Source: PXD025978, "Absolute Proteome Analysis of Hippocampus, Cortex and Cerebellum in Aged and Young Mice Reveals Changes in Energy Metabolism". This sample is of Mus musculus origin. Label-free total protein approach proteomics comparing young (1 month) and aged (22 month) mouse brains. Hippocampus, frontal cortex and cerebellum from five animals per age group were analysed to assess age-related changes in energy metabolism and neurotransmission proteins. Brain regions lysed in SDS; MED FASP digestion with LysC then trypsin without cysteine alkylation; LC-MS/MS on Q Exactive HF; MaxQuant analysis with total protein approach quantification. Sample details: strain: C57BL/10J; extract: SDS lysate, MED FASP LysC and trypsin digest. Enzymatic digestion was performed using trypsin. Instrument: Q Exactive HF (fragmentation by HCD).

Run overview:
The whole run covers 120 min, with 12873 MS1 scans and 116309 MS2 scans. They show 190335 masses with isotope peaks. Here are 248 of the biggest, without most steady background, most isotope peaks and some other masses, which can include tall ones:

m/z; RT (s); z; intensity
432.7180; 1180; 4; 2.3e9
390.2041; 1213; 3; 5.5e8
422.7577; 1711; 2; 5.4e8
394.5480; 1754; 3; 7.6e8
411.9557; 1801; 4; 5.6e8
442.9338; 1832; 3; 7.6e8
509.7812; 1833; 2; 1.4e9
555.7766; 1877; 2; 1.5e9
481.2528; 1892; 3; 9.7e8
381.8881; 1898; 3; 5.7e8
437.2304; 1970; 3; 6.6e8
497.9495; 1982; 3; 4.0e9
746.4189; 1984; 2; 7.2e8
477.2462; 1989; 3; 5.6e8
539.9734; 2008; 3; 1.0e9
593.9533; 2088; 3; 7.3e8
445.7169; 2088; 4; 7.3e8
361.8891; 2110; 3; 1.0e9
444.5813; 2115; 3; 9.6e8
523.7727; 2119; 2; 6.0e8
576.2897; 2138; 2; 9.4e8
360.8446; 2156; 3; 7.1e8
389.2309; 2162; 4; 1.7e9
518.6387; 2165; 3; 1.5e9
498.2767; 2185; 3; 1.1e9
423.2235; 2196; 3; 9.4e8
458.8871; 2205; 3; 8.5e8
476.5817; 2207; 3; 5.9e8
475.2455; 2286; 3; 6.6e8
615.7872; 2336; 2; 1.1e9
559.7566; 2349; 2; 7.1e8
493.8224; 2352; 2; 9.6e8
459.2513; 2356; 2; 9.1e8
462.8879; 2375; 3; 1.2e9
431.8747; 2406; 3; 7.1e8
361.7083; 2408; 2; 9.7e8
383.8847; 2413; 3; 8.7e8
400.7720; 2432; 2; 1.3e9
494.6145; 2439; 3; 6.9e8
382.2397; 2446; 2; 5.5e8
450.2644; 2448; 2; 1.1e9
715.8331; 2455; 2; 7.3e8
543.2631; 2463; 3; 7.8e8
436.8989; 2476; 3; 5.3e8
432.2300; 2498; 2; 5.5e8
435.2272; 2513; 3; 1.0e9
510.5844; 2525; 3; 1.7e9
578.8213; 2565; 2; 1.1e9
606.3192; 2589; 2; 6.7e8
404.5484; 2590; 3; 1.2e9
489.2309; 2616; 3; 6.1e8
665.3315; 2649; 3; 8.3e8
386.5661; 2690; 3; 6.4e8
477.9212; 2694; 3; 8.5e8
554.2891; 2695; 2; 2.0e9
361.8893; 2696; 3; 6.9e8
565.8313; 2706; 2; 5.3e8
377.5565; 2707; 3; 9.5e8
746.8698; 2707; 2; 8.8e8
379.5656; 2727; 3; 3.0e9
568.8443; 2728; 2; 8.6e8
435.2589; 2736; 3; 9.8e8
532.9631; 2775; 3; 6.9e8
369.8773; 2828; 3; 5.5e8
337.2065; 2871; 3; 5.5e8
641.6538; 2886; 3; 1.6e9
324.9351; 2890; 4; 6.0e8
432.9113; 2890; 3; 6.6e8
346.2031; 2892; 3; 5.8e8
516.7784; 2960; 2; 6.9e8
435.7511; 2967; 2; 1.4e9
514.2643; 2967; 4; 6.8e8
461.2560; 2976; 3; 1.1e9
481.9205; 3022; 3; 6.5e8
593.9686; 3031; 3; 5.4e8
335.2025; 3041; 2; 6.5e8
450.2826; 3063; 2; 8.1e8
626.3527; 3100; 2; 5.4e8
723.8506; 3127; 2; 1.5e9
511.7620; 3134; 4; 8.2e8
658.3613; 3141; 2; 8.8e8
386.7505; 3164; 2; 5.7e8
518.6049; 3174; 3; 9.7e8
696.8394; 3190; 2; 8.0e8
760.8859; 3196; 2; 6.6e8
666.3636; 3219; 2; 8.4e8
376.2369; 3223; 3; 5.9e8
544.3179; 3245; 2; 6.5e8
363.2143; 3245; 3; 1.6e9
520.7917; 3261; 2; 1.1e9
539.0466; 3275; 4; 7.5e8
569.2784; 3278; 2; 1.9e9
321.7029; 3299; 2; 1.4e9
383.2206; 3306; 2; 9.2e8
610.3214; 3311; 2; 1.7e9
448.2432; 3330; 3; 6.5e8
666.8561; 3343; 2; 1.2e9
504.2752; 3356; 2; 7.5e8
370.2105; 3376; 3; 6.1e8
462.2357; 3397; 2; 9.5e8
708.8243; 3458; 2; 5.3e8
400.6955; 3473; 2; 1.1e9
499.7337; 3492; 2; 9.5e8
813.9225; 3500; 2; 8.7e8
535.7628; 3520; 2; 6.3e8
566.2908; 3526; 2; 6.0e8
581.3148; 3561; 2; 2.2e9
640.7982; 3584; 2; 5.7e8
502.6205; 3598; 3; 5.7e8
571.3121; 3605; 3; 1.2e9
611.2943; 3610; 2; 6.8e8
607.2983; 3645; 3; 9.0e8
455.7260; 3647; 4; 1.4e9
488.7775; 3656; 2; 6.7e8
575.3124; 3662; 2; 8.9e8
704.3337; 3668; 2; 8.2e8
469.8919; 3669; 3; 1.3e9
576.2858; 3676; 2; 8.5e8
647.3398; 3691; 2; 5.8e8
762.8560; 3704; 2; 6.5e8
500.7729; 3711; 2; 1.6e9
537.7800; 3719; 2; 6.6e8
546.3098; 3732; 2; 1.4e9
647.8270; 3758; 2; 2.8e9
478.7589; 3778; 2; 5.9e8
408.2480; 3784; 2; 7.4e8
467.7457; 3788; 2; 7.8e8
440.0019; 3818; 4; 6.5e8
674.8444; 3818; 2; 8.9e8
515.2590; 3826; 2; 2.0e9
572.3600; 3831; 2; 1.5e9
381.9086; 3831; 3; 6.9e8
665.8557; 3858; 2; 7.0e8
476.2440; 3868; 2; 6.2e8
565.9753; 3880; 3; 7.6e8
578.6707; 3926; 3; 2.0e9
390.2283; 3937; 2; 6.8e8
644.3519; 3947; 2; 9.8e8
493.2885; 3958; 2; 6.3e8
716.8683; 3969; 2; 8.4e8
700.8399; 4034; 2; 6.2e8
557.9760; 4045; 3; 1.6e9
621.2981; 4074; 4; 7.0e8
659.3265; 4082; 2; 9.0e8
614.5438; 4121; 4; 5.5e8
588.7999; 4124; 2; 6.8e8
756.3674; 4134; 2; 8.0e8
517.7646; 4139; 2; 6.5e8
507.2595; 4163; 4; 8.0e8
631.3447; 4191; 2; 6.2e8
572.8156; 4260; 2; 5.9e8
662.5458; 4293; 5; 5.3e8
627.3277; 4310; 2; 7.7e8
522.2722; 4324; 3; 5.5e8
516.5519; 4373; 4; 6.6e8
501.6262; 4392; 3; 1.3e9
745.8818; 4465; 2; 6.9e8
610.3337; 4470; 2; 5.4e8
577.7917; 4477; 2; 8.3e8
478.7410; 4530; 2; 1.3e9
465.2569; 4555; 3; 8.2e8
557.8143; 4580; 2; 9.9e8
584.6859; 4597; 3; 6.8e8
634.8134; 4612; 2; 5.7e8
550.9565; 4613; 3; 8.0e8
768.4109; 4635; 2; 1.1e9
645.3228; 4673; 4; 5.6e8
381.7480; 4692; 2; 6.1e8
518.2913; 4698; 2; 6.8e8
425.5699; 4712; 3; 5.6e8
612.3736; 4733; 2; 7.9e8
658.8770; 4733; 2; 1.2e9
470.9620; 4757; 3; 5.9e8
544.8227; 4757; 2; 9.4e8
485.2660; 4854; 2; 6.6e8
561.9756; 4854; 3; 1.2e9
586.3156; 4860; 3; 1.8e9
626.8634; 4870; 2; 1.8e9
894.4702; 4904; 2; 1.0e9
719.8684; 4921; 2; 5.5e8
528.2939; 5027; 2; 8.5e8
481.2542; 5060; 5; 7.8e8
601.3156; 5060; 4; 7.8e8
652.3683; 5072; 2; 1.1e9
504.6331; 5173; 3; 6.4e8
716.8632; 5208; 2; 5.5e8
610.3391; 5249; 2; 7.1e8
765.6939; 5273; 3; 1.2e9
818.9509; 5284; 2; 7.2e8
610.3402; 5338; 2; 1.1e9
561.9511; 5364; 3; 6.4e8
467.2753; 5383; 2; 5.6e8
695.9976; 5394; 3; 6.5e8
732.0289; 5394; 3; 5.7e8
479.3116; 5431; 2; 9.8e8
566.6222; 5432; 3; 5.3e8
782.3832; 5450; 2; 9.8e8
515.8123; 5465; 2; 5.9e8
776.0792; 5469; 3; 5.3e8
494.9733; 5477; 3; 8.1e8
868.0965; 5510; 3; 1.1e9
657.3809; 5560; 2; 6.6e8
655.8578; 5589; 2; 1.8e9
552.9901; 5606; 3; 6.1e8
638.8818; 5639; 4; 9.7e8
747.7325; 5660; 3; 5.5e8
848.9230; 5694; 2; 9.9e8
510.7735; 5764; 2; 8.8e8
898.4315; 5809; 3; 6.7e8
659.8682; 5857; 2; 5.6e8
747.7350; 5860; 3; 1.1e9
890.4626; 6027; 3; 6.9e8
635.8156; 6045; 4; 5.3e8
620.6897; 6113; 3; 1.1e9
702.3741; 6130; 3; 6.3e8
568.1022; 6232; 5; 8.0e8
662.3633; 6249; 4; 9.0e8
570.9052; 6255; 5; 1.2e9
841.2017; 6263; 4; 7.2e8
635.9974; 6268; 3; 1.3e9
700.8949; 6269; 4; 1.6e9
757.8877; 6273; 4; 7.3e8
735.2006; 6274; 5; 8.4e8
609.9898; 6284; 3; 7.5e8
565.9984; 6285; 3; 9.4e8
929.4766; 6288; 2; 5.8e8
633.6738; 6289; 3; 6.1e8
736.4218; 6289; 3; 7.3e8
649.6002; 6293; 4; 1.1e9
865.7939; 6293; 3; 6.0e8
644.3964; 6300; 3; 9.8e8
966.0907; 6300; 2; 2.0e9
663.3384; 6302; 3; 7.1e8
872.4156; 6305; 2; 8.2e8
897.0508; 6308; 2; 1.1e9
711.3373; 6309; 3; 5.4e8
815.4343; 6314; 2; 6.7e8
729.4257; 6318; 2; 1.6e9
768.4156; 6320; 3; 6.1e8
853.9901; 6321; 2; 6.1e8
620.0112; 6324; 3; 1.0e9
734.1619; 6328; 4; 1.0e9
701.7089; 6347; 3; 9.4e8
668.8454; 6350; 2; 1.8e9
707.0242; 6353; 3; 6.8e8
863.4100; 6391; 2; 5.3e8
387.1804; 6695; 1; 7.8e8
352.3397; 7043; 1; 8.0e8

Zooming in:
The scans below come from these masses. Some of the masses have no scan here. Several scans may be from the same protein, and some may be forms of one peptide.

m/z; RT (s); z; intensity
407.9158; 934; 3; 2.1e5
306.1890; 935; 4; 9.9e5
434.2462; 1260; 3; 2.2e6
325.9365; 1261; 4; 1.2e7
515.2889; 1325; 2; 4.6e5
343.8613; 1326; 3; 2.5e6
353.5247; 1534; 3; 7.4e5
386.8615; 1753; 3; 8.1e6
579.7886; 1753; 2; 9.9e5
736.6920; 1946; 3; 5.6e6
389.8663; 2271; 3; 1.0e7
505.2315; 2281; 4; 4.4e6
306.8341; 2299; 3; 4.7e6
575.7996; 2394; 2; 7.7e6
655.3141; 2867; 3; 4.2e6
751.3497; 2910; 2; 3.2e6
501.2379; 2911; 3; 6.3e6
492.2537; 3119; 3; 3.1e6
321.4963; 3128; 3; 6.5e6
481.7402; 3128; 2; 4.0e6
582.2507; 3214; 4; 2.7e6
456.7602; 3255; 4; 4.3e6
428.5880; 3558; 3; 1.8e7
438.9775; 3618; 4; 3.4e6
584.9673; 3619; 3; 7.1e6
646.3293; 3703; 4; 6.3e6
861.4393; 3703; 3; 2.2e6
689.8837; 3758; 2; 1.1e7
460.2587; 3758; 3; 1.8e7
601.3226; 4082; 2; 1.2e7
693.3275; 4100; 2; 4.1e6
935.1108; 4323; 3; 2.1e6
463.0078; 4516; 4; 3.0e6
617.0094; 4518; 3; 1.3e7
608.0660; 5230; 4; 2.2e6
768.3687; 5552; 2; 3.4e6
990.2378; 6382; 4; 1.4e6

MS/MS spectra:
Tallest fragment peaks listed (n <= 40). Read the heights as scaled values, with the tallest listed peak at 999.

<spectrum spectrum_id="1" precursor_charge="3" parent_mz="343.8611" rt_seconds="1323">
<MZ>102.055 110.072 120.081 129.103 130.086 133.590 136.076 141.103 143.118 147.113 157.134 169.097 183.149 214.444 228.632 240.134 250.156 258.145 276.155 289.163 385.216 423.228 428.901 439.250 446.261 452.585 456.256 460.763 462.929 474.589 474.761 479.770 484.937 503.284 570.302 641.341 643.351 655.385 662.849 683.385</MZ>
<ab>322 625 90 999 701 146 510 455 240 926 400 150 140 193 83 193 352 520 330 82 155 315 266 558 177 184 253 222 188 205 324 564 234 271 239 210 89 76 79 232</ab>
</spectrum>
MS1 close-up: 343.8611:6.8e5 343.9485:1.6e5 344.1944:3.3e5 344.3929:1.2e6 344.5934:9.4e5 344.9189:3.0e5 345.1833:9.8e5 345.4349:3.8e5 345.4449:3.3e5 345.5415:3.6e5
Labelled peaks: 102.055 -> immonium E | 129.103 -> y1-H2O+ | 130.086 -> y1-NH3+ | 147.113 -> y1+ | 157.134 -> a2+ | 228.632 -> b4++ | 258.145 -> y2-H2O+ | 276.155 -> y2+ | 385.216 -> internal LRD | 423.228 -> y8++ | 446.261 -> y4+ | 456.256 -> b4+ | 479.770 -> y9++ | 503.284 -> y5+ | 641.341 -> b7+
What it could be:
  ALRDAGGIEK (prob. 99%)
Protein: Catenin delta-2 (Ctnnd2, O35927)

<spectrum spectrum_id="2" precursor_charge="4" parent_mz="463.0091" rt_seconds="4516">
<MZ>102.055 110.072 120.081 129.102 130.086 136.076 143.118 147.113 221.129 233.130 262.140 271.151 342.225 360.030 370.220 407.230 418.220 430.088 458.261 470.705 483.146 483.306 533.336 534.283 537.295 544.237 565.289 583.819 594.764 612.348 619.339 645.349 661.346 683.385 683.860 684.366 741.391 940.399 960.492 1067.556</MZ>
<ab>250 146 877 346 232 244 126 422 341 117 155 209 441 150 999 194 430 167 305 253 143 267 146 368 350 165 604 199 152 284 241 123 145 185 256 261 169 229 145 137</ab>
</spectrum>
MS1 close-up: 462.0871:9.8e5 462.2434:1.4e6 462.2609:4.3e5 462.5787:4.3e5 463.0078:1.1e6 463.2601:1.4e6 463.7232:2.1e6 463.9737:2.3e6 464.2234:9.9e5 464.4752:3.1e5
Labelled peaks: 102.055 -> immonium E | 129.102 -> y1-H2O+ | 130.086 -> y1-NH3+ | 136.076 -> immonium Y | 147.113 -> y1+ | 271.151 -> b2+ | 342.225 -> a3+ | 370.220 -> b3+ | 407.230 -> y3+ | 483.306 -> b4+ | 534.283 -> y8++ | 583.819 -> y9++ | 612.348 -> b5+ | 619.339 -> y10++ | 683.385 -> b6+ | 683.860 -> y11++ | 684.366 -> y11++ M+1 | 1067.556 -> y8+
What it could be:
  RNVIEAVYNRLNPYK (prob. 99%)
Protein: Protein phosphatase 1A (Ppm1a, P49443)

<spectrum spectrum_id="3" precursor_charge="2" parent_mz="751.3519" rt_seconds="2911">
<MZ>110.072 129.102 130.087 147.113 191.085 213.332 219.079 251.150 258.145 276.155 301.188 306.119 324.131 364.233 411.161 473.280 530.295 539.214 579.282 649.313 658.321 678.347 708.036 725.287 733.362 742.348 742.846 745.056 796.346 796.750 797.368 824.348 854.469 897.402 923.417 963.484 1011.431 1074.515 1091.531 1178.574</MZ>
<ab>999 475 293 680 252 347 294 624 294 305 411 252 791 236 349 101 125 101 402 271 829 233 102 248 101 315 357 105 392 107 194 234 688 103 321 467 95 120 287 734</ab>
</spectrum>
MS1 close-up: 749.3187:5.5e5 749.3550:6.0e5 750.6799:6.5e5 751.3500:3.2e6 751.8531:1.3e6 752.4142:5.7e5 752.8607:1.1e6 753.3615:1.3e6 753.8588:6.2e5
Labelled peaks: 110.072 -> immonium H | 129.102 -> y1-H2O+ | 130.087 -> y1-NH3+ | 147.113 -> y1+ | 258.145 -> y2-H2O+ | 276.155 -> y2+ | 306.119 -> b3-H2O+ | 324.131 -> b3+ | 411.161 -> b4+ | 539.214 -> b5+ | 579.282 -> y5+ | 649.313 -> y12-H2O++ | 658.321 -> y12++ | 678.347 -> y6+ | 725.287 -> b7+ | 742.348 -> parent-H2O++ | 742.846 -> parent-NH3++ | 824.348 -> b8+ | 923.417 -> b9+ | 963.484 -> y9+ | 1074.515 -> y10-NH3+ | 1091.531 -> y10+ | 1178.574 -> y11+
What it could be:
  DAHSQGEVVSCLEK (prob. 99%)
Protein: Golgi apparatus protein 1 (Glg1, Q61543)

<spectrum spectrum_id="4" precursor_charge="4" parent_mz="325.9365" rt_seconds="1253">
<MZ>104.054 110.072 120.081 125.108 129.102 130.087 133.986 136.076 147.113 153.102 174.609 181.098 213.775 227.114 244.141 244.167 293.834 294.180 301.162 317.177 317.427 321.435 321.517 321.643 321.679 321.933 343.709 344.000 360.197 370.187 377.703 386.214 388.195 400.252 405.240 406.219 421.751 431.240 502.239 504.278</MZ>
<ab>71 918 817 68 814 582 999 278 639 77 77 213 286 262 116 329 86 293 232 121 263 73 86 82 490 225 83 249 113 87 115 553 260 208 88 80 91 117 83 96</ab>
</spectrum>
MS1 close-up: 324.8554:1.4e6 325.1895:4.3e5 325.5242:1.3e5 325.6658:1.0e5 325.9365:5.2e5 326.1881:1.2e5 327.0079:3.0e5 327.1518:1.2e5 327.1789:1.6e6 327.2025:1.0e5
Labelled peaks: 110.072 -> immonium H | 120.081 -> immonium F | 129.102 -> y1-H2O+ | 130.087 -> y1-NH3+ | 147.113 -> y1+ | 227.114 -> b2-NH3+ | 244.141 -> b2+ | 294.180 -> y2+ | 301.162 -> b3+ | 321.435 -> parent-H2O++++ | 321.679 -> parent-NH3++++ | 321.933 -> parent-NH3++++ M+1 | 343.709 -> y5++ | 360.197 -> a4+ | 370.187 -> b4-H2O+ | 377.703 -> b7-NH3++ | 386.214 -> b7++ | 388.195 -> b4+ | 400.252 -> y6++ | 405.240 -> y10+++ | 431.240 -> y3+ | 502.239 -> b5+ | 504.278 -> b9++
What it could be:
  SRGSNLRVHFK (prob. 99%)
Protein: Large ribosomal subunit protein uL22 (Rpl17, Q9CPR4)

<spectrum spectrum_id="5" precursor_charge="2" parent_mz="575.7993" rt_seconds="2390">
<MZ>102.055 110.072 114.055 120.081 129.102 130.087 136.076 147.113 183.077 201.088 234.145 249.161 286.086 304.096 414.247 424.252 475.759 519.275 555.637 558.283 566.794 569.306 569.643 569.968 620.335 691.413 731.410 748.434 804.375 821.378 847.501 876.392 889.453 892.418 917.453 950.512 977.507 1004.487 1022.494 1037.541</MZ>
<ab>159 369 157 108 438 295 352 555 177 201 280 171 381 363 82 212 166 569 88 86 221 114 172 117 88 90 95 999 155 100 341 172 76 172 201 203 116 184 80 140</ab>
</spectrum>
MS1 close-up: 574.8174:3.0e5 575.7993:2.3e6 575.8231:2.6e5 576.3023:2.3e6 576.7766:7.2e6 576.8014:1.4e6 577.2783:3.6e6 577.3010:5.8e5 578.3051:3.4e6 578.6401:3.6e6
Labelled peaks: 114.055 -> b1+ | 129.102 -> y1-H2O+ | 130.087 -> y1-NH3+ | 147.113 -> y1+ | 183.077 -> b2-H2O+ | 201.088 -> b2+ | 234.145 -> y2+ | 286.086 -> b3-H2O+ | 304.096 -> b3+ | 424.252 -> y8++ | 475.759 -> y9++ | 519.275 -> y10++ | 566.794 -> parent-H2O++ | 691.413 -> y6+ | 731.410 -> y7-NH3+ | 748.434 -> y7+ | 804.375 -> b8+ | 847.501 -> y8+ | 889.453 -> a9+ | 917.453 -> b9+ | 950.512 -> y9+ | 1004.487 -> b10+ | 1037.541 -> y10+
What it could be:
  [Acetyl]-ASCVGSRTLSK (prob. 99%)
Protein: Phosphatidylserine synthase 1 (Ptdss1, Q99LH2)

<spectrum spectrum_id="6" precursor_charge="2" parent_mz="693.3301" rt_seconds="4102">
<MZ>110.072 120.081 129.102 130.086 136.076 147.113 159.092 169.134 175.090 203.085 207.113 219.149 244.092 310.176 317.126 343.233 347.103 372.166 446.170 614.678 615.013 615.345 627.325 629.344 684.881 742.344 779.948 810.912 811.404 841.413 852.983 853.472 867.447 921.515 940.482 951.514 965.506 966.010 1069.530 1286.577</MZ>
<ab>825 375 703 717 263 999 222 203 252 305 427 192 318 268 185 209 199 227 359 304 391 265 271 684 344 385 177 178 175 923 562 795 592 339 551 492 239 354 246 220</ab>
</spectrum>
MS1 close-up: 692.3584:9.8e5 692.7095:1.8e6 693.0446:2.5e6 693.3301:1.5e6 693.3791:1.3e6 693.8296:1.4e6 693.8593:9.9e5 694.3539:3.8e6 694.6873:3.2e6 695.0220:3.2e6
Labelled peaks: 129.102 -> y1-H2O+ | 130.086 -> y1-NH3+ | 136.076 -> immonium Y | 147.113 -> y1+ | 175.090 -> a2+ | 203.085 -> b2+ | 310.176 -> y2+ | 317.126 -> b3+ | 347.103 -> internal CNE | 446.170 -> b4+ | 742.344 -> y6+ | 841.413 -> y7+ | 940.482 -> y8+ | 1069.530 -> y9+ | 1286.577 -> y11+
What it could be:
  VCNEVVDTCLYK (prob. 99%)
Protein: Protein phosphatase 1A (Ppm1a, P49443)

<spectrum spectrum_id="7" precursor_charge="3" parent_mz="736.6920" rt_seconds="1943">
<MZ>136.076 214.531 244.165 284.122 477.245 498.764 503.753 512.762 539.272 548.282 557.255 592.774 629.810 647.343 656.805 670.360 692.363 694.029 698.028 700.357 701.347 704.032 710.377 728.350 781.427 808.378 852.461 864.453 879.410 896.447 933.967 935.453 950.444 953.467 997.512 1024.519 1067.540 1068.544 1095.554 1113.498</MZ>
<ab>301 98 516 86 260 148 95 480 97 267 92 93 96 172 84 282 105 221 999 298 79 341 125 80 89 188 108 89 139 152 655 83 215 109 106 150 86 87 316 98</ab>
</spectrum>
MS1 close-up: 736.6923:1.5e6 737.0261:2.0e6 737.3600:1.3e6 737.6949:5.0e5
Labelled peaks: 136.076 -> immonium Y | 244.165 -> y2+ | 284.122 -> internal PEG | 477.245 -> b10++ | 503.753 -> b11-H2O++ | 512.762 -> b11++ | 539.272 -> b12-H2O++ | 548.282 -> b12++ | 557.255 -> y10++ | 592.774 -> y11++ | 629.810 -> b13++ | 656.805 -> y13++ | 670.360 -> b7+ | 704.032 -> parent-H3PO4+++ | 781.427 -> y8-H3PO4+ | 808.378 -> y7+ | 852.461 -> y9-H3PO4+ | 879.410 -> y8+ | 896.447 -> b9+ | 933.967 -> b20-H3PO4++ | 935.453 -> b10-H2O+ | 950.444 -> y9+ | 953.467 -> b10+ | 1024.519 -> b11+ | 1095.554 -> b12+ | 1113.498 -> y10+
What it could be:
  LQRGGSAPEGAAYAAPRGSS[Phospho]PK (prob. 85%)
  something else (prob. 15%)
Protein: Catenin delta-2 (Ctnnd2, O35927)

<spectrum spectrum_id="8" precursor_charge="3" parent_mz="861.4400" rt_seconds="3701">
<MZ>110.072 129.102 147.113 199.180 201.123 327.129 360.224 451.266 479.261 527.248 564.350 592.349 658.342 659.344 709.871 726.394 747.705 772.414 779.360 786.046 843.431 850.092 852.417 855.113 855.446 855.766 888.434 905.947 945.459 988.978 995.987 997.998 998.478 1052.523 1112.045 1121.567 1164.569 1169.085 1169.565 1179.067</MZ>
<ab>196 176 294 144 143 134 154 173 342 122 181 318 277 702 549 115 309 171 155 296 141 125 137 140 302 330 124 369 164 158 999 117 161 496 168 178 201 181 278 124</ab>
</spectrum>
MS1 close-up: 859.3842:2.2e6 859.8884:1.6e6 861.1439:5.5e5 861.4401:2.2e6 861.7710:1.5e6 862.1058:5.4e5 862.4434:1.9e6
Labelled peaks: 110.072 -> immonium H | 129.102 -> y1-H2O+ | 147.113 -> y1+ | 199.180 -> a2+ | 360.224 -> y3+ | 451.266 -> a4+ | 479.261 -> b4+ | 527.248 -> internal PSVEN | 564.350 -> a5+ | 592.349 -> b5+ | 658.342 -> y6-NH3+ | 709.871 -> y14++ | 747.705 -> y21+++ | 772.414 -> y7+ | 786.046 -> y22+++ | 855.446 -> parent-H2O+++ | 855.766 -> parent-NH3+++ | 888.434 -> y17++ | 905.947 -> b17++ | 945.459 -> y18++ | 988.978 -> b19-H2O++ | 995.987 -> y19++ | 997.998 -> b19++ | 1052.523 -> y20++ | 1112.045 -> b21++ | 1164.569 -> b10+ | 1169.085 -> b22++ | 1169.565 -> y22-H2O++
What it could be:
  LLDHITNNQDFRGSAGAPSVENVK (prob. 90%)
Protein: Protein phosphatase 1A (Ppm1a, P49443)

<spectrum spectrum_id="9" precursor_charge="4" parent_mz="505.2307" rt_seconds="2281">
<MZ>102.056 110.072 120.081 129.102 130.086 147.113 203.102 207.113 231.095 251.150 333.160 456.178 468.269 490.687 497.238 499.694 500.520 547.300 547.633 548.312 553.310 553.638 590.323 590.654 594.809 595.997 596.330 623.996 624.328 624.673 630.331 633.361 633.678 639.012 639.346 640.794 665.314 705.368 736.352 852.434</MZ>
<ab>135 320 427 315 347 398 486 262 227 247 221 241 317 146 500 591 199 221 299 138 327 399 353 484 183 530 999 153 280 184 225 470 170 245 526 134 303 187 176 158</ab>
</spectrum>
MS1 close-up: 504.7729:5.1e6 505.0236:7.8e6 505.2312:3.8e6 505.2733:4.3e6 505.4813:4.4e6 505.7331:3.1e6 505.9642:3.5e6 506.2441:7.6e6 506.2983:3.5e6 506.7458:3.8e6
Labelled peaks: 102.056 -> immonium E | 110.072 -> immonium H | 120.081 -> immonium F | 129.102 -> y1-H2O+ | 130.086 -> y1-NH3+ | 147.113 -> y1+ | 456.178 -> b7++ | 490.687 -> b8-H2O++ | 499.694 -> b8++ | 705.368 -> y5+ | 852.434 -> y6+
What it could be:
  HDREEEDSPAFWRSEK (prob. 90%)
Protein: Bis(5'-adenosyl)-triphosphatase (Fhit, O89106)

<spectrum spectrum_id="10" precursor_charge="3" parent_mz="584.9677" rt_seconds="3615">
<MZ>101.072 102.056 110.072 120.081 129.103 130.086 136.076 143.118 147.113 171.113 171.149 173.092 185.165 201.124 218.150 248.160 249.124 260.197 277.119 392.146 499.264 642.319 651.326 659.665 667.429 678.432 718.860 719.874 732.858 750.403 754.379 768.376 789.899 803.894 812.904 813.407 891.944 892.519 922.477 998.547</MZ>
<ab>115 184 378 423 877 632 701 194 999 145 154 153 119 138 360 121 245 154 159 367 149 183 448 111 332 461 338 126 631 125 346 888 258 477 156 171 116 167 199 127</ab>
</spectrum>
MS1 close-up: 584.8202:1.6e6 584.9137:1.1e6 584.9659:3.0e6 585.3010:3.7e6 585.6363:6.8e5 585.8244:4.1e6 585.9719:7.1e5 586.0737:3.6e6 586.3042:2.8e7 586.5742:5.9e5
Labelled peaks: 102.056 -> immonium E | 129.103 -> y1-H2O+ | 130.086 -> y1-NH3+ | 136.076 -> immonium Y | 147.113 -> y1+ | 201.124 -> y2-NH3+ | 218.150 -> y2+ | 499.264 -> b4+ | 642.319 -> b10-H2O++ | 651.326 -> b10++ | 732.858 -> b11++ | 768.376 -> b12++ | 789.899 -> y13-H2O++ | 803.894 -> b13++
What it could be:
  RLNDRIEMWSYAAK (prob. 90%)
Protein: Golgi apparatus protein 1 (Glg1, Q61543)

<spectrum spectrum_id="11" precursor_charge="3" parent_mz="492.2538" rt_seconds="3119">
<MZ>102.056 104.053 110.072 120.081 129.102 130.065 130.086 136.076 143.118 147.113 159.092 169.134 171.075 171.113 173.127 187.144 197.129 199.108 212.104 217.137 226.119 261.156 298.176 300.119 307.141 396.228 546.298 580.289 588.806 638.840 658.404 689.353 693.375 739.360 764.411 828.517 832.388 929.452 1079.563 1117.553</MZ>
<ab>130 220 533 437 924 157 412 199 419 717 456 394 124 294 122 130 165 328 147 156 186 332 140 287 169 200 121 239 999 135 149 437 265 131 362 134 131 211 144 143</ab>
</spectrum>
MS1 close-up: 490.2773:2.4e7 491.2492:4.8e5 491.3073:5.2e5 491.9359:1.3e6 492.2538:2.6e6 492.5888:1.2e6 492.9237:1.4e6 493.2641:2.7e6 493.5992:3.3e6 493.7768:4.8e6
Labelled peaks: 102.056 -> immonium E | 104.053 -> immonium M | 129.102 -> y1-H2O+ | 130.086 -> y1-NH3+ | 147.113 -> y1+ | 159.092 -> immonium W | 212.104 -> b2+ | 261.156 -> y2+ | 546.298 -> y4+ | 580.289 -> b5-H2O+ | 689.353 -> y11++ | 929.452 -> b8+
What it could be:
  PNETRSLMWVNK (prob. 85%)
  something else (prob. 15%)
Protein: CB1 cannabinoid receptor-interacting protein 1 (Cnrip1, Q5M8N0)

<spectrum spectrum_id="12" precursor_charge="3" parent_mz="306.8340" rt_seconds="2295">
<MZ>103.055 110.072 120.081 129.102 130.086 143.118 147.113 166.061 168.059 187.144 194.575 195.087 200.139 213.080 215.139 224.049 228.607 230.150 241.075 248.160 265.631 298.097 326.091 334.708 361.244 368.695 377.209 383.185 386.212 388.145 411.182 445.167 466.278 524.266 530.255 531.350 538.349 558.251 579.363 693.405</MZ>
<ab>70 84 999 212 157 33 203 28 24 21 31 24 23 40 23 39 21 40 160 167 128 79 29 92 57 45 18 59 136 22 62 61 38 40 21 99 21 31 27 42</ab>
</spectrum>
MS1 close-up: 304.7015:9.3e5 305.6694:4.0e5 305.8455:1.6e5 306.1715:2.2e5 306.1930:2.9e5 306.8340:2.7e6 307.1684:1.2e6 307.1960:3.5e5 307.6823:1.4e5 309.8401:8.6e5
Labelled peaks: 110.072 -> immonium H | 120.081 -> immonium F | 129.102 -> y1-H2O+ | 130.086 -> y1-NH3+ | 147.113 -> y1+ | 187.144 -> internal LT-CO | 194.575 -> b3++ | 195.087 -> internal HG | 213.080 -> internal CH-CO | 215.139 -> internal LT | 230.150 -> y2-H2O+ | 241.075 -> internal CH | 248.160 -> y2+ | 298.097 -> internal CHG | 334.708 -> y6++ | 361.244 -> y3+ | 377.209 -> y7-H2O++ | 386.212 -> y7++ | 388.145 -> b3+ | 411.182 -> internal CHGI | 445.167 -> b4+ | 530.255 -> a5+ | 531.350 -> y5+ | 558.251 -> b5+
What it could be:
  FCHGILTK (prob. 99%)
Protein: Golgi apparatus protein 1 (Glg1, Q61543)

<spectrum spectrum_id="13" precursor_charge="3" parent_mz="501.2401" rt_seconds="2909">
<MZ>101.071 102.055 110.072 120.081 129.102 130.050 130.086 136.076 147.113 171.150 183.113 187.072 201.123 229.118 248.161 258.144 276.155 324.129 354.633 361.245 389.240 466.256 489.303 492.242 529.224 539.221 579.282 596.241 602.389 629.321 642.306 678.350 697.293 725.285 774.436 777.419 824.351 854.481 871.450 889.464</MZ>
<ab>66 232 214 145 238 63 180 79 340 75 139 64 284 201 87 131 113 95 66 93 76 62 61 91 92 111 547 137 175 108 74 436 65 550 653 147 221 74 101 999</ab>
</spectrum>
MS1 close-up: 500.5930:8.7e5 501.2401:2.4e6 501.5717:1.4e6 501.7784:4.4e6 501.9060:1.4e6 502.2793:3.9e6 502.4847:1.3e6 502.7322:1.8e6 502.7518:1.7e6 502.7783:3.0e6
Same neutral mass as scan 3, in a different charge state and at about the same time. The peaks in common include that scan's b3+, b5+, b7+, b8+, y1+, y2+, y5+ and y6+.
Labelled peaks: 101.071 -> immonium Q | 102.055 -> immonium E | 110.072 -> immonium H | 129.102 -> y1-H2O+ | 130.086 -> y1-NH3+ | 147.113 -> y1+ | 187.072 -> b2+ | 201.123 -> internal EV-CO | 229.118 -> internal EV | 258.144 -> y2-H2O+ | 276.155 -> y2+ | 324.129 -> b3+ | 354.633 -> b7-NH3++ | 389.240 -> y3+ | 539.221 -> b5+ | 579.282 -> y5+ | 596.241 -> b6+ | 678.350 -> y6+ | 697.293 -> a7+ | 725.285 -> b7+ | 777.419 -> y7+ | 824.351 -> b8+
What it could be:
  DAHSQGEVVSCLEK (prob. 99%)
Protein: Golgi apparatus protein 1 (Glg1, Q61543)

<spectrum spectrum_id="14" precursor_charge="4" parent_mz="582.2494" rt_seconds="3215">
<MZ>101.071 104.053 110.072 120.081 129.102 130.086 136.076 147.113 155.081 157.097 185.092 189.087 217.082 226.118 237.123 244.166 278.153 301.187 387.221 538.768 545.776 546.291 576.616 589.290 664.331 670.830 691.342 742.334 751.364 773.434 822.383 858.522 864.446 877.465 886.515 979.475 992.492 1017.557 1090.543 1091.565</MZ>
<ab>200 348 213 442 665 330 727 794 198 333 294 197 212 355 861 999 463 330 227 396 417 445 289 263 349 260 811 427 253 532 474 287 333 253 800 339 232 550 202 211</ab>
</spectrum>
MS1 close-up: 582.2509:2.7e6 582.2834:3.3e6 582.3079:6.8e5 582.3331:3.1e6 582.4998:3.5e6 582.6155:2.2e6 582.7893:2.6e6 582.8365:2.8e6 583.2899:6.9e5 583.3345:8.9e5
Labelled peaks: 110.072 -> immonium H | 129.102 -> y1-H2O+ | 130.086 -> y1-NH3+ | 136.076 -> immonium Y | 147.113 -> y1+ | 237.123 -> a2+ | 545.776 -> y9++ | 589.290 -> y10++ | 664.331 -> y5+ | 670.830 -> y11++ | 751.364 -> y6+ | 864.446 -> y7+ | 1090.543 -> y9+
What it could be:
  TYSECEDGTYSPEISWHHGK (prob. 90%)
Protein: Phosphatidylserine synthase 1 (Ptdss1, Q99LH2)

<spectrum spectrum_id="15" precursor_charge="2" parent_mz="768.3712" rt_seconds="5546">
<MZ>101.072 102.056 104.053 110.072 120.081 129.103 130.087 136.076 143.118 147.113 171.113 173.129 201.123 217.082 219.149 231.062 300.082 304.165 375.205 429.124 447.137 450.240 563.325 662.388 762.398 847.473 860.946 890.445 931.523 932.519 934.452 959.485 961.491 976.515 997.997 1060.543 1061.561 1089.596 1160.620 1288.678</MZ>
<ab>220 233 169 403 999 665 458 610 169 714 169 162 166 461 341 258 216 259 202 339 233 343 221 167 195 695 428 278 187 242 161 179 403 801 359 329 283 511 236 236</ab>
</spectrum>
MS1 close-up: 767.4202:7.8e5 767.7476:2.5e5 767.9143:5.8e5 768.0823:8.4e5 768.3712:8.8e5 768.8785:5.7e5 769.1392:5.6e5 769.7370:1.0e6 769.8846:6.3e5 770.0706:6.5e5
Labelled peaks: 101.072 -> immonium Q | 102.056 -> immonium E | 129.103 -> y1-H2O+ | 130.087 -> y1-NH3+ | 147.113 -> y1+ | 231.062 -> b2+ | 300.082 -> b3-H2O+ | 429.124 -> b4-H2O+ | 447.137 -> b4+ | 450.240 -> y4+ | 563.325 -> y5+ | 662.388 -> y6+ | 847.473 -> y8+ | 959.485 -> y9-NH3+ | 976.515 -> y9+ | 1089.596 -> y10+
What it could be:
  DDSELEGQVISCLK (prob. 99%)
Protein: Golgi apparatus protein 1 (Glg1, Q61543)

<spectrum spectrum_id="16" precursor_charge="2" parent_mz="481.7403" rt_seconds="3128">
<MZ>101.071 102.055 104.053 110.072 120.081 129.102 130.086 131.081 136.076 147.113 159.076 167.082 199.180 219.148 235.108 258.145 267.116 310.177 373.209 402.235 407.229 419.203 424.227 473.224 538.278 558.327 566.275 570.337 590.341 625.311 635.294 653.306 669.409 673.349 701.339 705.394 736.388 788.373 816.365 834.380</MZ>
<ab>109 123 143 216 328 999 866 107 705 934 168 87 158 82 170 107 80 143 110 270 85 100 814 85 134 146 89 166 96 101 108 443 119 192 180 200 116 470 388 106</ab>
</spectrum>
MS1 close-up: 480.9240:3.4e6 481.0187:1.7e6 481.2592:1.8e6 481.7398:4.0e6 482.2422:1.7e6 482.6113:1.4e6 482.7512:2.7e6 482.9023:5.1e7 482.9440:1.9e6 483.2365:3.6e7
Labelled peaks: 120.081 -> immonium F | 129.102 -> y1-H2O+ | 130.086 -> y1-NH3+ | 136.076 -> immonium Y | 147.113 -> y1+ | 235.108 -> a2+ | 310.177 -> y2+ | 419.203 -> b3+ | 424.227 -> y6++ | 473.224 -> parent-NH3++ | 538.278 -> a4+ | 566.275 -> b4+ | 625.311 -> a5+ | 635.294 -> b5-H2O+ | 653.306 -> b5+ | 788.373 -> a6+ | 816.365 -> b6+
What it could be:
  DFRFSYK (prob. 99%)
Protein: Golgi apparatus protein 1 (Glg1, Q61543)

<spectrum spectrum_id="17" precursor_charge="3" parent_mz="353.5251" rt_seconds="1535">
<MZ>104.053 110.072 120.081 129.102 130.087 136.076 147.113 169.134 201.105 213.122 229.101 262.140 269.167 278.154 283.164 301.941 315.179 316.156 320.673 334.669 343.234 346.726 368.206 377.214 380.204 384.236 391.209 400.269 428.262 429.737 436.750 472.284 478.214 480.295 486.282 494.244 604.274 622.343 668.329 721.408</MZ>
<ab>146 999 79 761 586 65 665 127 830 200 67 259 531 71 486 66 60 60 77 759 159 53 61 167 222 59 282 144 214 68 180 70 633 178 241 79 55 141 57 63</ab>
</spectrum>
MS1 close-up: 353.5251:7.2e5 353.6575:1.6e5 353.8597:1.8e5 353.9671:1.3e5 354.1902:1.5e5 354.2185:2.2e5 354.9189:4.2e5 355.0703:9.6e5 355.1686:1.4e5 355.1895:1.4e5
Labelled peaks: 104.053 -> immonium M | 110.072 -> immonium H | 129.102 -> y1-H2O+ | 130.087 -> y1-NH3+ | 147.113 -> y1+ | 278.154 -> y2+ | 283.164 -> b5++ | 315.179 -> b3+ | 316.156 -> y5++ | 334.669 -> b6++ | 391.209 -> b7++ | 400.269 -> a4+ | 428.262 -> b4+ | 494.244 -> y4+ | 668.329 -> b6+
What it could be:
  GRTLHCLMK (prob. 99%)
Protein: Golgi apparatus protein 1 (Glg1, Q61543)

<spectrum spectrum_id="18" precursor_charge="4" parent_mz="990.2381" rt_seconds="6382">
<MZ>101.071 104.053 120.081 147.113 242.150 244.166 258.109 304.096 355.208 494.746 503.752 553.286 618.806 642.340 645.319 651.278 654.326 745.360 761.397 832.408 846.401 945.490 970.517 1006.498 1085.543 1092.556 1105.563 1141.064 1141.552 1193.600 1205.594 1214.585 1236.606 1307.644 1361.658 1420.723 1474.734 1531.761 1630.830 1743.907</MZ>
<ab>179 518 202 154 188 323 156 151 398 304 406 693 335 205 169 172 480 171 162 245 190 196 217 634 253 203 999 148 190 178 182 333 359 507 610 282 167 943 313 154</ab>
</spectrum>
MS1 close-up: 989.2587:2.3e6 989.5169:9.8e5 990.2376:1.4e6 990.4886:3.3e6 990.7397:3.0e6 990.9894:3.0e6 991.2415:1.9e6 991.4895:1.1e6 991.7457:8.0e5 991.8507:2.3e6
Labelled peaks: 101.071 -> immonium Q | 104.053 -> immonium M | 120.081 -> immonium F | 147.113 -> y1+ | 242.150 -> internal LQ | 258.109 -> internal QE | 304.096 -> internal EAC | 355.208 -> y3+ | 494.746 -> b9-H2O++ | 503.752 -> b9++ | 553.286 -> b10++ | 618.806 -> b11++ | 642.340 -> y6+ | 645.319 -> b12-H2O++ | 654.326 -> b12++ | 761.397 -> b6+ | 970.517 -> y9+ | 1006.498 -> b9+ | 1085.543 -> y10+ | 1105.563 -> b10+ | 1141.064 -> y21++ | 1214.585 -> y11+ | 1236.606 -> b11+ | 1307.644 -> b12+ | 1361.658 -> y12+ | 1420.723 -> b13+ | 1474.734 -> y13+ | 1531.761 -> y14+ | 1630.830 -> y15+ | 1743.907 -> y16+
What it could be:
  TDLRFQSSAVMALQEACEAYLVGLFEDTNLCAIHAK (prob. 99%)
Protein: Histone H3.1 (H3c1, P68433)

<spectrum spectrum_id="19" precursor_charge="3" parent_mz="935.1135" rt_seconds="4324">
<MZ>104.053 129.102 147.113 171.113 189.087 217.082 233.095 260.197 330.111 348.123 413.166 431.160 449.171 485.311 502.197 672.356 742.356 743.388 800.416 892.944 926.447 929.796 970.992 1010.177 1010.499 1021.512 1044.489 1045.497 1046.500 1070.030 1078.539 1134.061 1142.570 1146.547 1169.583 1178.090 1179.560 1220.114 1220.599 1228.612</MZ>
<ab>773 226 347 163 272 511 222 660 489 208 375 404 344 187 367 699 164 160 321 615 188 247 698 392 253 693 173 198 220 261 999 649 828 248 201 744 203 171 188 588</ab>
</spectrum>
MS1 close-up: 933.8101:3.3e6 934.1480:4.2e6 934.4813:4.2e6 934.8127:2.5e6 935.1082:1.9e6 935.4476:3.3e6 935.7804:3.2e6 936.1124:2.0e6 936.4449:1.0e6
Labelled peaks: 104.053 -> immonium M | 129.102 -> y1-H2O+ | 147.113 -> y1+ | 189.087 -> a2+ | 217.082 -> b2+ | 233.095 -> internal TM | 260.197 -> y2+ | 330.111 -> b3-H2O+ | 348.123 -> b3+ | 413.166 -> internal PAED | 431.160 -> b4-H2O+ | 449.171 -> b4+ | 502.197 -> b5-H2O+ | 672.356 -> y6+ | 742.356 -> y13++ | 743.388 -> y7+ | 800.416 -> y8+ | 892.944 -> y16++ | 970.992 -> y18++ | 1021.512 -> y19++ | 1070.030 -> y20-NH3++ | 1078.539 -> y20++ | 1134.061 -> y21-NH3++ | 1142.570 -> y21++ | 1146.547 -> y11-H2O+ | 1178.090 -> y22++ | 1228.612 -> y23++
What it could be:
  DTMTAQNTGVSTLYRNSYGAPAEDIK (prob. 99%)
Protein: Catenin delta-2 (Ctnnd2, O35927)

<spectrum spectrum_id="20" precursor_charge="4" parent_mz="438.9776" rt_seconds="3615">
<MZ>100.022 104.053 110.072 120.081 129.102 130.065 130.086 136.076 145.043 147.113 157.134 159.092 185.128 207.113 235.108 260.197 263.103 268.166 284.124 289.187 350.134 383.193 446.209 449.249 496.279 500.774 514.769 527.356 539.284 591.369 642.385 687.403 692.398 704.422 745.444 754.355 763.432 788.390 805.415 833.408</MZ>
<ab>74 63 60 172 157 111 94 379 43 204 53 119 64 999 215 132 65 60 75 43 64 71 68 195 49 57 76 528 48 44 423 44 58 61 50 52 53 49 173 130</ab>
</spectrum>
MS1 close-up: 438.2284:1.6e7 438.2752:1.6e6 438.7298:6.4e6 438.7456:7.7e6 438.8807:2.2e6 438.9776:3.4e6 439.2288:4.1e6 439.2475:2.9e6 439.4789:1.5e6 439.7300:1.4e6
Labelled peaks: 104.053 -> immonium M | 129.102 -> y1-H2O+ | 130.086 -> y1-NH3+ | 136.076 -> immonium Y | 147.113 -> y1+ | 159.092 -> immonium W | 289.187 -> y3+ | 449.249 -> b7++ | 514.769 -> b8++ | 539.284 -> y5+
What it could be:
  RLNDRIEMWSYAAK (prob. 90%)
Protein: Golgi apparatus protein 1 (Glg1, Q61543)

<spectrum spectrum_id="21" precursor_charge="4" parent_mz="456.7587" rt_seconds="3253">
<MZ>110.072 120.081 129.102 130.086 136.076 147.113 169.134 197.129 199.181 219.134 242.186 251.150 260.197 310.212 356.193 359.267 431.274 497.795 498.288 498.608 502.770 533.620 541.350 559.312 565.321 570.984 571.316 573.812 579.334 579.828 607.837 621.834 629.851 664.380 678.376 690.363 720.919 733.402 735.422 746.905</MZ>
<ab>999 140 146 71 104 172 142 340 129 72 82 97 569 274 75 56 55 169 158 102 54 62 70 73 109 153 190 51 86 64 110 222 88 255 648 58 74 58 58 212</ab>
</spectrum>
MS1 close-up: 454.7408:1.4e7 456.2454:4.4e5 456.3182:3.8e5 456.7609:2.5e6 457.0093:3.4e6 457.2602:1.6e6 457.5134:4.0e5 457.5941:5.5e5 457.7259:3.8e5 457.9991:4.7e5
Labelled peaks: 110.072 -> immonium H | 136.076 -> immonium Y | 199.181 -> a2+ | 219.134 -> y2+ | 356.193 -> y3+ | 497.795 -> b8++ | 570.984 -> y14+++ | 571.316 -> y14+++ M+1 | 579.334 -> b9++ | 629.851 -> b10++ | 678.376 -> b11++
What it could be:
  IIQTRRPEYTPIHLS (prob. 99%)
Protein: Calcipressin-1 (Rcan1, Q9JHG6)

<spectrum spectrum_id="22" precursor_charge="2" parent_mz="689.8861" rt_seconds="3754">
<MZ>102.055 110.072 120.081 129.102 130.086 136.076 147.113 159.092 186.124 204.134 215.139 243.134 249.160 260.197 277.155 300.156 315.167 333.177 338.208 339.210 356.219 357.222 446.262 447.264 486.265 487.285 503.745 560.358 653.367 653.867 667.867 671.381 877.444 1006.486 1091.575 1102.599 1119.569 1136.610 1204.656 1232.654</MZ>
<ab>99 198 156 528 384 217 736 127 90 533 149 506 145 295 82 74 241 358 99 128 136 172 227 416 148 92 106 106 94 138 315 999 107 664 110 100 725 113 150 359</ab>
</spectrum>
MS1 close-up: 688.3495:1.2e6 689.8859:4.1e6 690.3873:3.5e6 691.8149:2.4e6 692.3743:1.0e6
Labelled peaks: 102.055 -> immonium E | 129.102 -> y1-H2O+ | 130.086 -> y1-NH3+ | 136.076 -> immonium Y | 147.113 -> y1+ | 249.160 -> a2+ | 260.197 -> y2+ | 277.155 -> b2+ | 338.208 -> internal EII-H2O | 356.219 -> internal EII | 486.265 -> internal LESR | 487.285 -> y8++ | 503.745 -> b8++ | 877.444 -> b7+ | 1006.486 -> b8+ | 1091.575 -> a9+ | 1119.569 -> b9+ | 1204.656 -> a10+ | 1232.654 -> b10+
What it could be:
  YLESRVEEIIK (prob. 98%)
Protein: Protein phosphatase 1A (Ppm1a, P49443)

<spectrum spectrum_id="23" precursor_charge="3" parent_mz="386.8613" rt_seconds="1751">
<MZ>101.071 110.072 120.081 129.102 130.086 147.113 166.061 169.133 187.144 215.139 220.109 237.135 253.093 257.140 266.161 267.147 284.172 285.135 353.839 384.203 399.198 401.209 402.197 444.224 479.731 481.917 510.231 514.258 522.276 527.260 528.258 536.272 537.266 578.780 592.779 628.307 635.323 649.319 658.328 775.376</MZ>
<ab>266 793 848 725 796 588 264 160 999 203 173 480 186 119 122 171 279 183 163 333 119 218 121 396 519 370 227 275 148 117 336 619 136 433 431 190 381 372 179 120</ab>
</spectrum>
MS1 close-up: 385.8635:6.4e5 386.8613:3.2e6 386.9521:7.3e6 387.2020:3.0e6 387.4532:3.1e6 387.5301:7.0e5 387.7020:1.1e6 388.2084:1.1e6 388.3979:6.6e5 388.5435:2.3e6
Labelled peaks: 101.071 -> immonium Q | 110.072 -> immonium H | 120.081 -> immonium F | 129.102 -> y1-H2O+ | 130.086 -> y1-NH3+ | 147.113 -> y1+ | 237.135 -> b2+ | 266.161 -> y2-H2O+ | 267.147 -> y2-NH3+ | 284.172 -> y2+ | 353.839 -> y8+++ | 384.203 -> b3+ | 399.198 -> y3+ | 510.231 -> y4-NH3+ | 527.260 -> y4+ | 628.307 -> y5+ | 775.376 -> y6+
What it could be:
  VHFFTQDHK (prob. 99%)
Protein: Protein phosphatase 1A (Ppm1a, P49443)

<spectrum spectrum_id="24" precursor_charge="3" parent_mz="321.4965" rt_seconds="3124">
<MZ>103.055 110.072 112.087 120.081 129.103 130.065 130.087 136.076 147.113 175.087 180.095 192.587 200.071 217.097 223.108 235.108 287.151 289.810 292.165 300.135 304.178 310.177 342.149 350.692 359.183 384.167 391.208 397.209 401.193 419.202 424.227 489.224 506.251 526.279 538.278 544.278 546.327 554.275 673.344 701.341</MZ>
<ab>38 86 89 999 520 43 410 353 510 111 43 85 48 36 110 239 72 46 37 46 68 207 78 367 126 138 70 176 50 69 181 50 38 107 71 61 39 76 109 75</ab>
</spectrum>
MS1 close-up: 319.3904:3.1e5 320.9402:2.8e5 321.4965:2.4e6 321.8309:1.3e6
The same neutral mass as scan 16, at another charge and at about the same time. The peaks in common include that scan's b3+, y1+, y2+ and y6++.
Labelled peaks: 112.087 -> immonium R-NH3 | 120.081 -> immonium F | 129.103 -> y1-H2O+ | 130.087 -> y1-NH3+ | 136.076 -> immonium Y | 147.113 -> y1+ | 235.108 -> a2+ | 292.165 -> y2-H2O+ | 304.178 -> internal FR | 310.177 -> y2+ | 350.692 -> y5++ | 391.208 -> a3+ | 397.209 -> y3+ | 401.193 -> b3-H2O+ | 419.202 -> b3+ | 424.227 -> y6++ | 538.278 -> internal FRFS | 544.278 -> y4+ | 554.275 -> internal RFSY
What it could be:
  DFRFSYK (prob. 99%)
Protein: Golgi apparatus protein 1 (Glg1, Q61543)

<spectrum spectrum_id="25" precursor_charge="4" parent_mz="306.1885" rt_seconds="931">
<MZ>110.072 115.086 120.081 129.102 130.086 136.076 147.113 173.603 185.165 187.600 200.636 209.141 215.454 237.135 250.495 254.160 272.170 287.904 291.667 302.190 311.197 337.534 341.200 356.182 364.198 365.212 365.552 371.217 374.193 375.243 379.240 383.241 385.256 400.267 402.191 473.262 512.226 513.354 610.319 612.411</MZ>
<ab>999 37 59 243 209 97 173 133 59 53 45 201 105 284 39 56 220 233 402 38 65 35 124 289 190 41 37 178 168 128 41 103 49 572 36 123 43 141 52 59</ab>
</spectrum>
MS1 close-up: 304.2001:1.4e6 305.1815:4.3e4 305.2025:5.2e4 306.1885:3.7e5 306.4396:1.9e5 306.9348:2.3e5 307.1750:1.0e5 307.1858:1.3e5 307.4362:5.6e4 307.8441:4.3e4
Labelled peaks: 110.072 -> immonium H | 129.102 -> y1-H2O+ | 130.086 -> y1-NH3+ | 147.113 -> y1+ | 187.600 -> b3++ | 200.636 -> y3++ | 209.141 -> a2+ | 237.135 -> b2+ | 250.495 -> y6+++ | 254.160 -> internal PR | 356.182 -> b3-H2O+ | 374.193 -> b3+ | 375.243 -> y6++ | 383.241 -> y3-NH3+ | 400.267 -> y3+ | 473.262 -> b4+ | 513.354 -> y4+ | 610.319 -> b5+ | 612.411 -> y5+
What it could be:
  HVHVHVLPRK (prob. 99%)
Protein: Bis(5'-adenosyl)-triphosphatase (Fhit, O89106)

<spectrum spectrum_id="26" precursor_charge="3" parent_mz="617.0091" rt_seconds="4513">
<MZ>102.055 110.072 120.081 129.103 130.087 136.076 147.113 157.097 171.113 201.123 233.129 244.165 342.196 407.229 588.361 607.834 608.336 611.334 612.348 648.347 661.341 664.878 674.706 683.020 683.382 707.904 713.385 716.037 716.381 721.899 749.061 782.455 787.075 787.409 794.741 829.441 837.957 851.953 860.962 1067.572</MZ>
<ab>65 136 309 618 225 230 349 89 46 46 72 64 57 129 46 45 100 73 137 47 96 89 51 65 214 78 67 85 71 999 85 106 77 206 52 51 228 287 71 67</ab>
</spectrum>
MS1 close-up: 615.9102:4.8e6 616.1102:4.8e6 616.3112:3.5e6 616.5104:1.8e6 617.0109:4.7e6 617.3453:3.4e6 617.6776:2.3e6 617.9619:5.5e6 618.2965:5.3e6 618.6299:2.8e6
Same neutral mass as scan 2, in a different charge state and at about the same time. Recurring here: that scan's b5+, b6+, y1+, y3+ and y8+.
Labelled peaks: 102.055 -> immonium E | 129.103 -> y1-H2O+ | 130.087 -> y1-NH3+ | 136.076 -> immonium Y | 147.113 -> y1+ | 171.113 -> internal AV | 342.196 -> b6++ | 407.229 -> y3+ | 608.336 -> b10++ | 611.334 -> parent-NH3+++ | 612.348 -> b5+ | 664.878 -> b11++ | 683.382 -> b6+ | 713.385 -> b12-NH3++ | 721.899 -> b12++ | 782.455 -> b7+ | 837.957 -> y14-H2O++ | 851.953 -> b14++ | 1067.572 -> y8+
What it could be:
  RNVIEAVYNRLNPYK (prob. 99%)
Protein: Protein phosphatase 1A (Ppm1a, P49443)

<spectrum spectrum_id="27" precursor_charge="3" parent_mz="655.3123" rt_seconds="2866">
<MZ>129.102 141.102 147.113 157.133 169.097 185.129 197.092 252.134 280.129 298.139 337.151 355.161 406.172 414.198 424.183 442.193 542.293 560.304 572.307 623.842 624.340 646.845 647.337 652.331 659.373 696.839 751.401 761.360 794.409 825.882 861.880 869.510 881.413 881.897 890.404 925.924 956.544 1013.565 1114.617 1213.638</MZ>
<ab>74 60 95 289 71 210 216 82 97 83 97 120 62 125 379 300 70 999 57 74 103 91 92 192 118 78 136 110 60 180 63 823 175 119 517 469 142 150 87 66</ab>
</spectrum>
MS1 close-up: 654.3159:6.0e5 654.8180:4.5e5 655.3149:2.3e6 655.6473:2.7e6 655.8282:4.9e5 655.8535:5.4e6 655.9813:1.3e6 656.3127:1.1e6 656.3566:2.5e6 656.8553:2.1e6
Labelled peaks: 129.102 -> y1-H2O+ | 147.113 -> y1+ | 157.133 -> a2+ | 185.129 -> b2+ | 696.839 -> y12++ | 761.360 -> y13++ | 825.882 -> y14++ | 881.897 -> y15-NH3++ | 890.404 -> y15++ | 925.924 -> y16++
What it could be:
  LAEEESCREDVTRVCPK (prob. 90%)
Protein: Golgi apparatus protein 1 (Glg1, Q61543)

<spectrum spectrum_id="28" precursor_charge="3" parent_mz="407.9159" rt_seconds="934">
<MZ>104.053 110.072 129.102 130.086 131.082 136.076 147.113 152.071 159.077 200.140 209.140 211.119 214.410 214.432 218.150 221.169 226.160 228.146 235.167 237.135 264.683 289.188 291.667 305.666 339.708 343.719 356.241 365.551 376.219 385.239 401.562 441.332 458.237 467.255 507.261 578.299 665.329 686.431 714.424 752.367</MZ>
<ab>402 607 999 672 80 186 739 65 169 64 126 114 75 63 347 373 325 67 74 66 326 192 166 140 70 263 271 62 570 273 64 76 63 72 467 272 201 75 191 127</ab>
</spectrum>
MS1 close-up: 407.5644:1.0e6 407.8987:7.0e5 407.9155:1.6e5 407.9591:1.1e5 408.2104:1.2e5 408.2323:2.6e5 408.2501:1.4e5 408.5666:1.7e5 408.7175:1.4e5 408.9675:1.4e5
Labelled peaks: 110.072 -> immonium H | 129.102 -> y1-H2O+ | 130.086 -> y1-NH3+ | 147.113 -> y1+ | 209.140 -> a2+ | 237.135 -> b2+ | 305.666 -> b5++
What it could be:
  HVHVHVLPRK (prob. 85%)
  something else (prob. 15%)
Protein: Bis(5'-adenosyl)-triphosphatase (Fhit, O89106)

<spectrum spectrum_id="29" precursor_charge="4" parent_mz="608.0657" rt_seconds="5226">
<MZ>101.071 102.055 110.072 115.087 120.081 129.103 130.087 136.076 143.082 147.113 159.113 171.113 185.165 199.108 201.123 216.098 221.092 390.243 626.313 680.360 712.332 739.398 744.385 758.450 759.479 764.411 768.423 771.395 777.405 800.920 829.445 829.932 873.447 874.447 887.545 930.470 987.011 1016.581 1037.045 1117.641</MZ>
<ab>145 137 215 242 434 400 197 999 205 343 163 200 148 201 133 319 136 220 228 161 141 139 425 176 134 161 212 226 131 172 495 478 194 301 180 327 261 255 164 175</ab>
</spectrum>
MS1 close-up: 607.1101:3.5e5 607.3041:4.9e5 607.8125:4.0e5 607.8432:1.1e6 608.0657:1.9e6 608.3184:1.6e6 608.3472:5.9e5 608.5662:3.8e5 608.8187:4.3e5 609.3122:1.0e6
Labelled peaks: 101.071 -> immonium Q | 115.087 -> a2+ | 129.103 -> y1-H2O+ | 130.087 -> y1-NH3+ | 136.076 -> immonium Y | 143.082 -> b2+ | 147.113 -> y1+ | 390.243 -> y6++ | 764.411 -> y11++ | 771.395 -> b8+ | 829.932 -> y12++ | 873.447 -> y13++ | 930.470 -> y14++ | 987.011 -> y15++
What it could be:
  AASQVLNSMWQYRDLRSLYK (prob. 90%)
Protein: Catenin delta-2 (Ctnnd2, O35927)

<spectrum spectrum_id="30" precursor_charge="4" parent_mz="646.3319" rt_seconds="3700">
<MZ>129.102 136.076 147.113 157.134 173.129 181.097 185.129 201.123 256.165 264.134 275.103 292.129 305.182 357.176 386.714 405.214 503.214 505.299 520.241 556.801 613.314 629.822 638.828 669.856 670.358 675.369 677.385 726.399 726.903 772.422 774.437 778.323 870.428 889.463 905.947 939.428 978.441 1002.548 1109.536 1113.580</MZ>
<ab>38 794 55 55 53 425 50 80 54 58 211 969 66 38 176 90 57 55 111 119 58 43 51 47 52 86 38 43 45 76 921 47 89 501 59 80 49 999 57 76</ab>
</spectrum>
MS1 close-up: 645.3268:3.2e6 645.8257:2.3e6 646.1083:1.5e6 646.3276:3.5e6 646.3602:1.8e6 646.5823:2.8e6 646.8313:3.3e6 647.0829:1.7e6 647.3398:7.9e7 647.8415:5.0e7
Same neutral mass as scan 8, at another charge and at about the same time. Recurring here: that scan's b17++, y1+ and y7+.
Labelled peaks: 129.102 -> y1-H2O+ | 147.113 -> y1+ | 386.714 -> y7++ | 675.369 -> y6+ | 772.422 -> y7+ | 870.428 -> b16++ | 905.947 -> b17++
What it could be:
  LLDHITNNQDFRGSAGAPSVENVK (prob. 60%)
  something else (prob. 40%)
Protein: Protein phosphatase 1A (Ppm1a, P49443), if the peptide is right

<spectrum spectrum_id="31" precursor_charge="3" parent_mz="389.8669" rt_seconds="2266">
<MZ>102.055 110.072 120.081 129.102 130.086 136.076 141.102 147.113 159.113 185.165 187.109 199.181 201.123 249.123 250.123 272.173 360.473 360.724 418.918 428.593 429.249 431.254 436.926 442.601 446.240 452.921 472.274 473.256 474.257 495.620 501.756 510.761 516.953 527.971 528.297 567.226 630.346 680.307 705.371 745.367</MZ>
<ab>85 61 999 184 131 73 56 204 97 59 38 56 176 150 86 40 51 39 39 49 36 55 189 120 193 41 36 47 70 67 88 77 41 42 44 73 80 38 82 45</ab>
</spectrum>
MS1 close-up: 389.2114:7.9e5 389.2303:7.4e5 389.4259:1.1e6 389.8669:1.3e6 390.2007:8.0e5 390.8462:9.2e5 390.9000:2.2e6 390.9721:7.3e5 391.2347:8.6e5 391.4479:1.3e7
Labelled peaks: 102.055 -> immonium E | 120.081 -> immonium F | 129.102 -> y1-H2O+ | 130.086 -> y1-NH3+ | 147.113 -> y1+ | 159.113 -> internal SV-CO | 187.109 -> internal SV | 249.123 -> a2+ | 250.123 -> y2+ | 446.240 -> y8++ | 501.756 -> y9-H2O++ | 510.761 -> y9++ | 705.371 -> y6+
What it could be:
  FESVAREVCK (prob. 99%)
Protein: Golgi apparatus protein 1 (Glg1, Q61543)

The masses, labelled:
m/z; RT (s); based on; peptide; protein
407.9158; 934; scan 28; HVHVHVLPRK; Fhit
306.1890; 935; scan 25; HVHVHVLPRK; Fhit
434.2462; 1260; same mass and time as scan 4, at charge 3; SRGSNLRVHFK; Rpl17
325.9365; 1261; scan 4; SRGSNLRVHFK; Rpl17
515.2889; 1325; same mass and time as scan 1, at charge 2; ALRDAGGIEK; Ctnnd2
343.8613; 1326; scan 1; ALRDAGGIEK; Ctnnd2
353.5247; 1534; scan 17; GRTLHCLMK; Glg1
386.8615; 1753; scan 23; VHFFTQDHK; Ppm1a
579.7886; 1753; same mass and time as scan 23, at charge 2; VHFFTQDHK; Ppm1a
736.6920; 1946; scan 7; LQRGGSAPEGAAYAAPRGSS[Phospho]PK; Ctnnd2
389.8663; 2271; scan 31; FESVAREVCK; Glg1
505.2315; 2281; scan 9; HDREEEDSPAFWRSEK; Fhit
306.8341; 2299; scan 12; FCHGILTK; Glg1
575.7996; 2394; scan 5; [Acetyl]-ASCVGSRTLSK; Ptdss1
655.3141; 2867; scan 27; LAEEESCREDVTRVCPK; Glg1
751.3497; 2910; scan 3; DAHSQGEVVSCLEK; Glg1
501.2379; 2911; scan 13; DAHSQGEVVSCLEK; Glg1
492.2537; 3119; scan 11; PNETRSLMWVNK; Cnrip1
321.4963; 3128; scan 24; DFRFSYK; Glg1
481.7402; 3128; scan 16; DFRFSYK; Glg1
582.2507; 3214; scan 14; TYSECEDGTYSPEISWHHGK; Ptdss1
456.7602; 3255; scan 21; IIQTRRPEYTPIHLS; Rcan1
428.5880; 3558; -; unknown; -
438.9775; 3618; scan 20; RLNDRIEMWSYAAK; Glg1
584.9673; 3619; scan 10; RLNDRIEMWSYAAK; Glg1
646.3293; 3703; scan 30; LLDHITNNQDFRGSAGAPSVENVK (uncertain); Ppm1a, if the peptide is right
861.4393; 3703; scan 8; LLDHITNNQDFRGSAGAPSVENVK; Ppm1a
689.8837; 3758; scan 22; YLESRVEEIIK; Ppm1a
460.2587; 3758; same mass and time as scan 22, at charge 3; YLESRVEEIIK; Ppm1a
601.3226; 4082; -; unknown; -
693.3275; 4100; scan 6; VCNEVVDTCLYK; Ppm1a
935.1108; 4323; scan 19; DTMTAQNTGVSTLYRNSYGAPAEDIK; Ctnnd2
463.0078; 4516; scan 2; RNVIEAVYNRLNPYK; Ppm1a
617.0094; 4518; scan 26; RNVIEAVYNRLNPYK; Ppm1a
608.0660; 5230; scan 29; AASQVLNSMWQYRDLRSLYK; Ctnnd2
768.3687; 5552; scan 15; DDSELEGQVISCLK; Glg1
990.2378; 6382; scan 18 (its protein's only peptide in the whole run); TDLRFQSSAVMALQEACEAYLVGLFEDTNLCAIHAK; H3c1 (rests on one peptide)

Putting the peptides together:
- Scans 1, 7, 19 and 29: 4 peptides of Catenin delta-2 (Ctnnd2, O35927). These scans cover residues 277-298, 1002-1011, 1030-1049 and 1133-1158 of its 1247 residues.
- Scans 2, 6, 8, 22, 23 and 26: 5 peptides of Protein phosphatase 1A (Ppm1a, P49443). These scans cover residues 75-98, 157-165, 267-278, 311-321 and 355-369 of its 382 residues. Scan 30 may belong here too.
- Scans 3, 10, 12, 13, 15, 16, 17, 20, 24, 27 and 31: 8 peptides of Golgi apparatus protein 1 (Glg1, Q61543). These scans cover residues 108-124, 168-177, 255-268, 455-463, 744-750, 945-952, 955-968 and 1107-1120 of its 1175 residues.
- Scans 5 and 14: 2 peptides of Phosphatidylserine synthase 1 (Ptdss1, Q99LH2). These scans cover residues 2-12 and 415-434 of its 473 residues.
- Scans 9, 25 and 28: 2 peptides of Bis(5'-adenosyl)-triphosphatase (Fhit, O89106). These scans cover residues 94-103 and 120-135 of its 150 residues.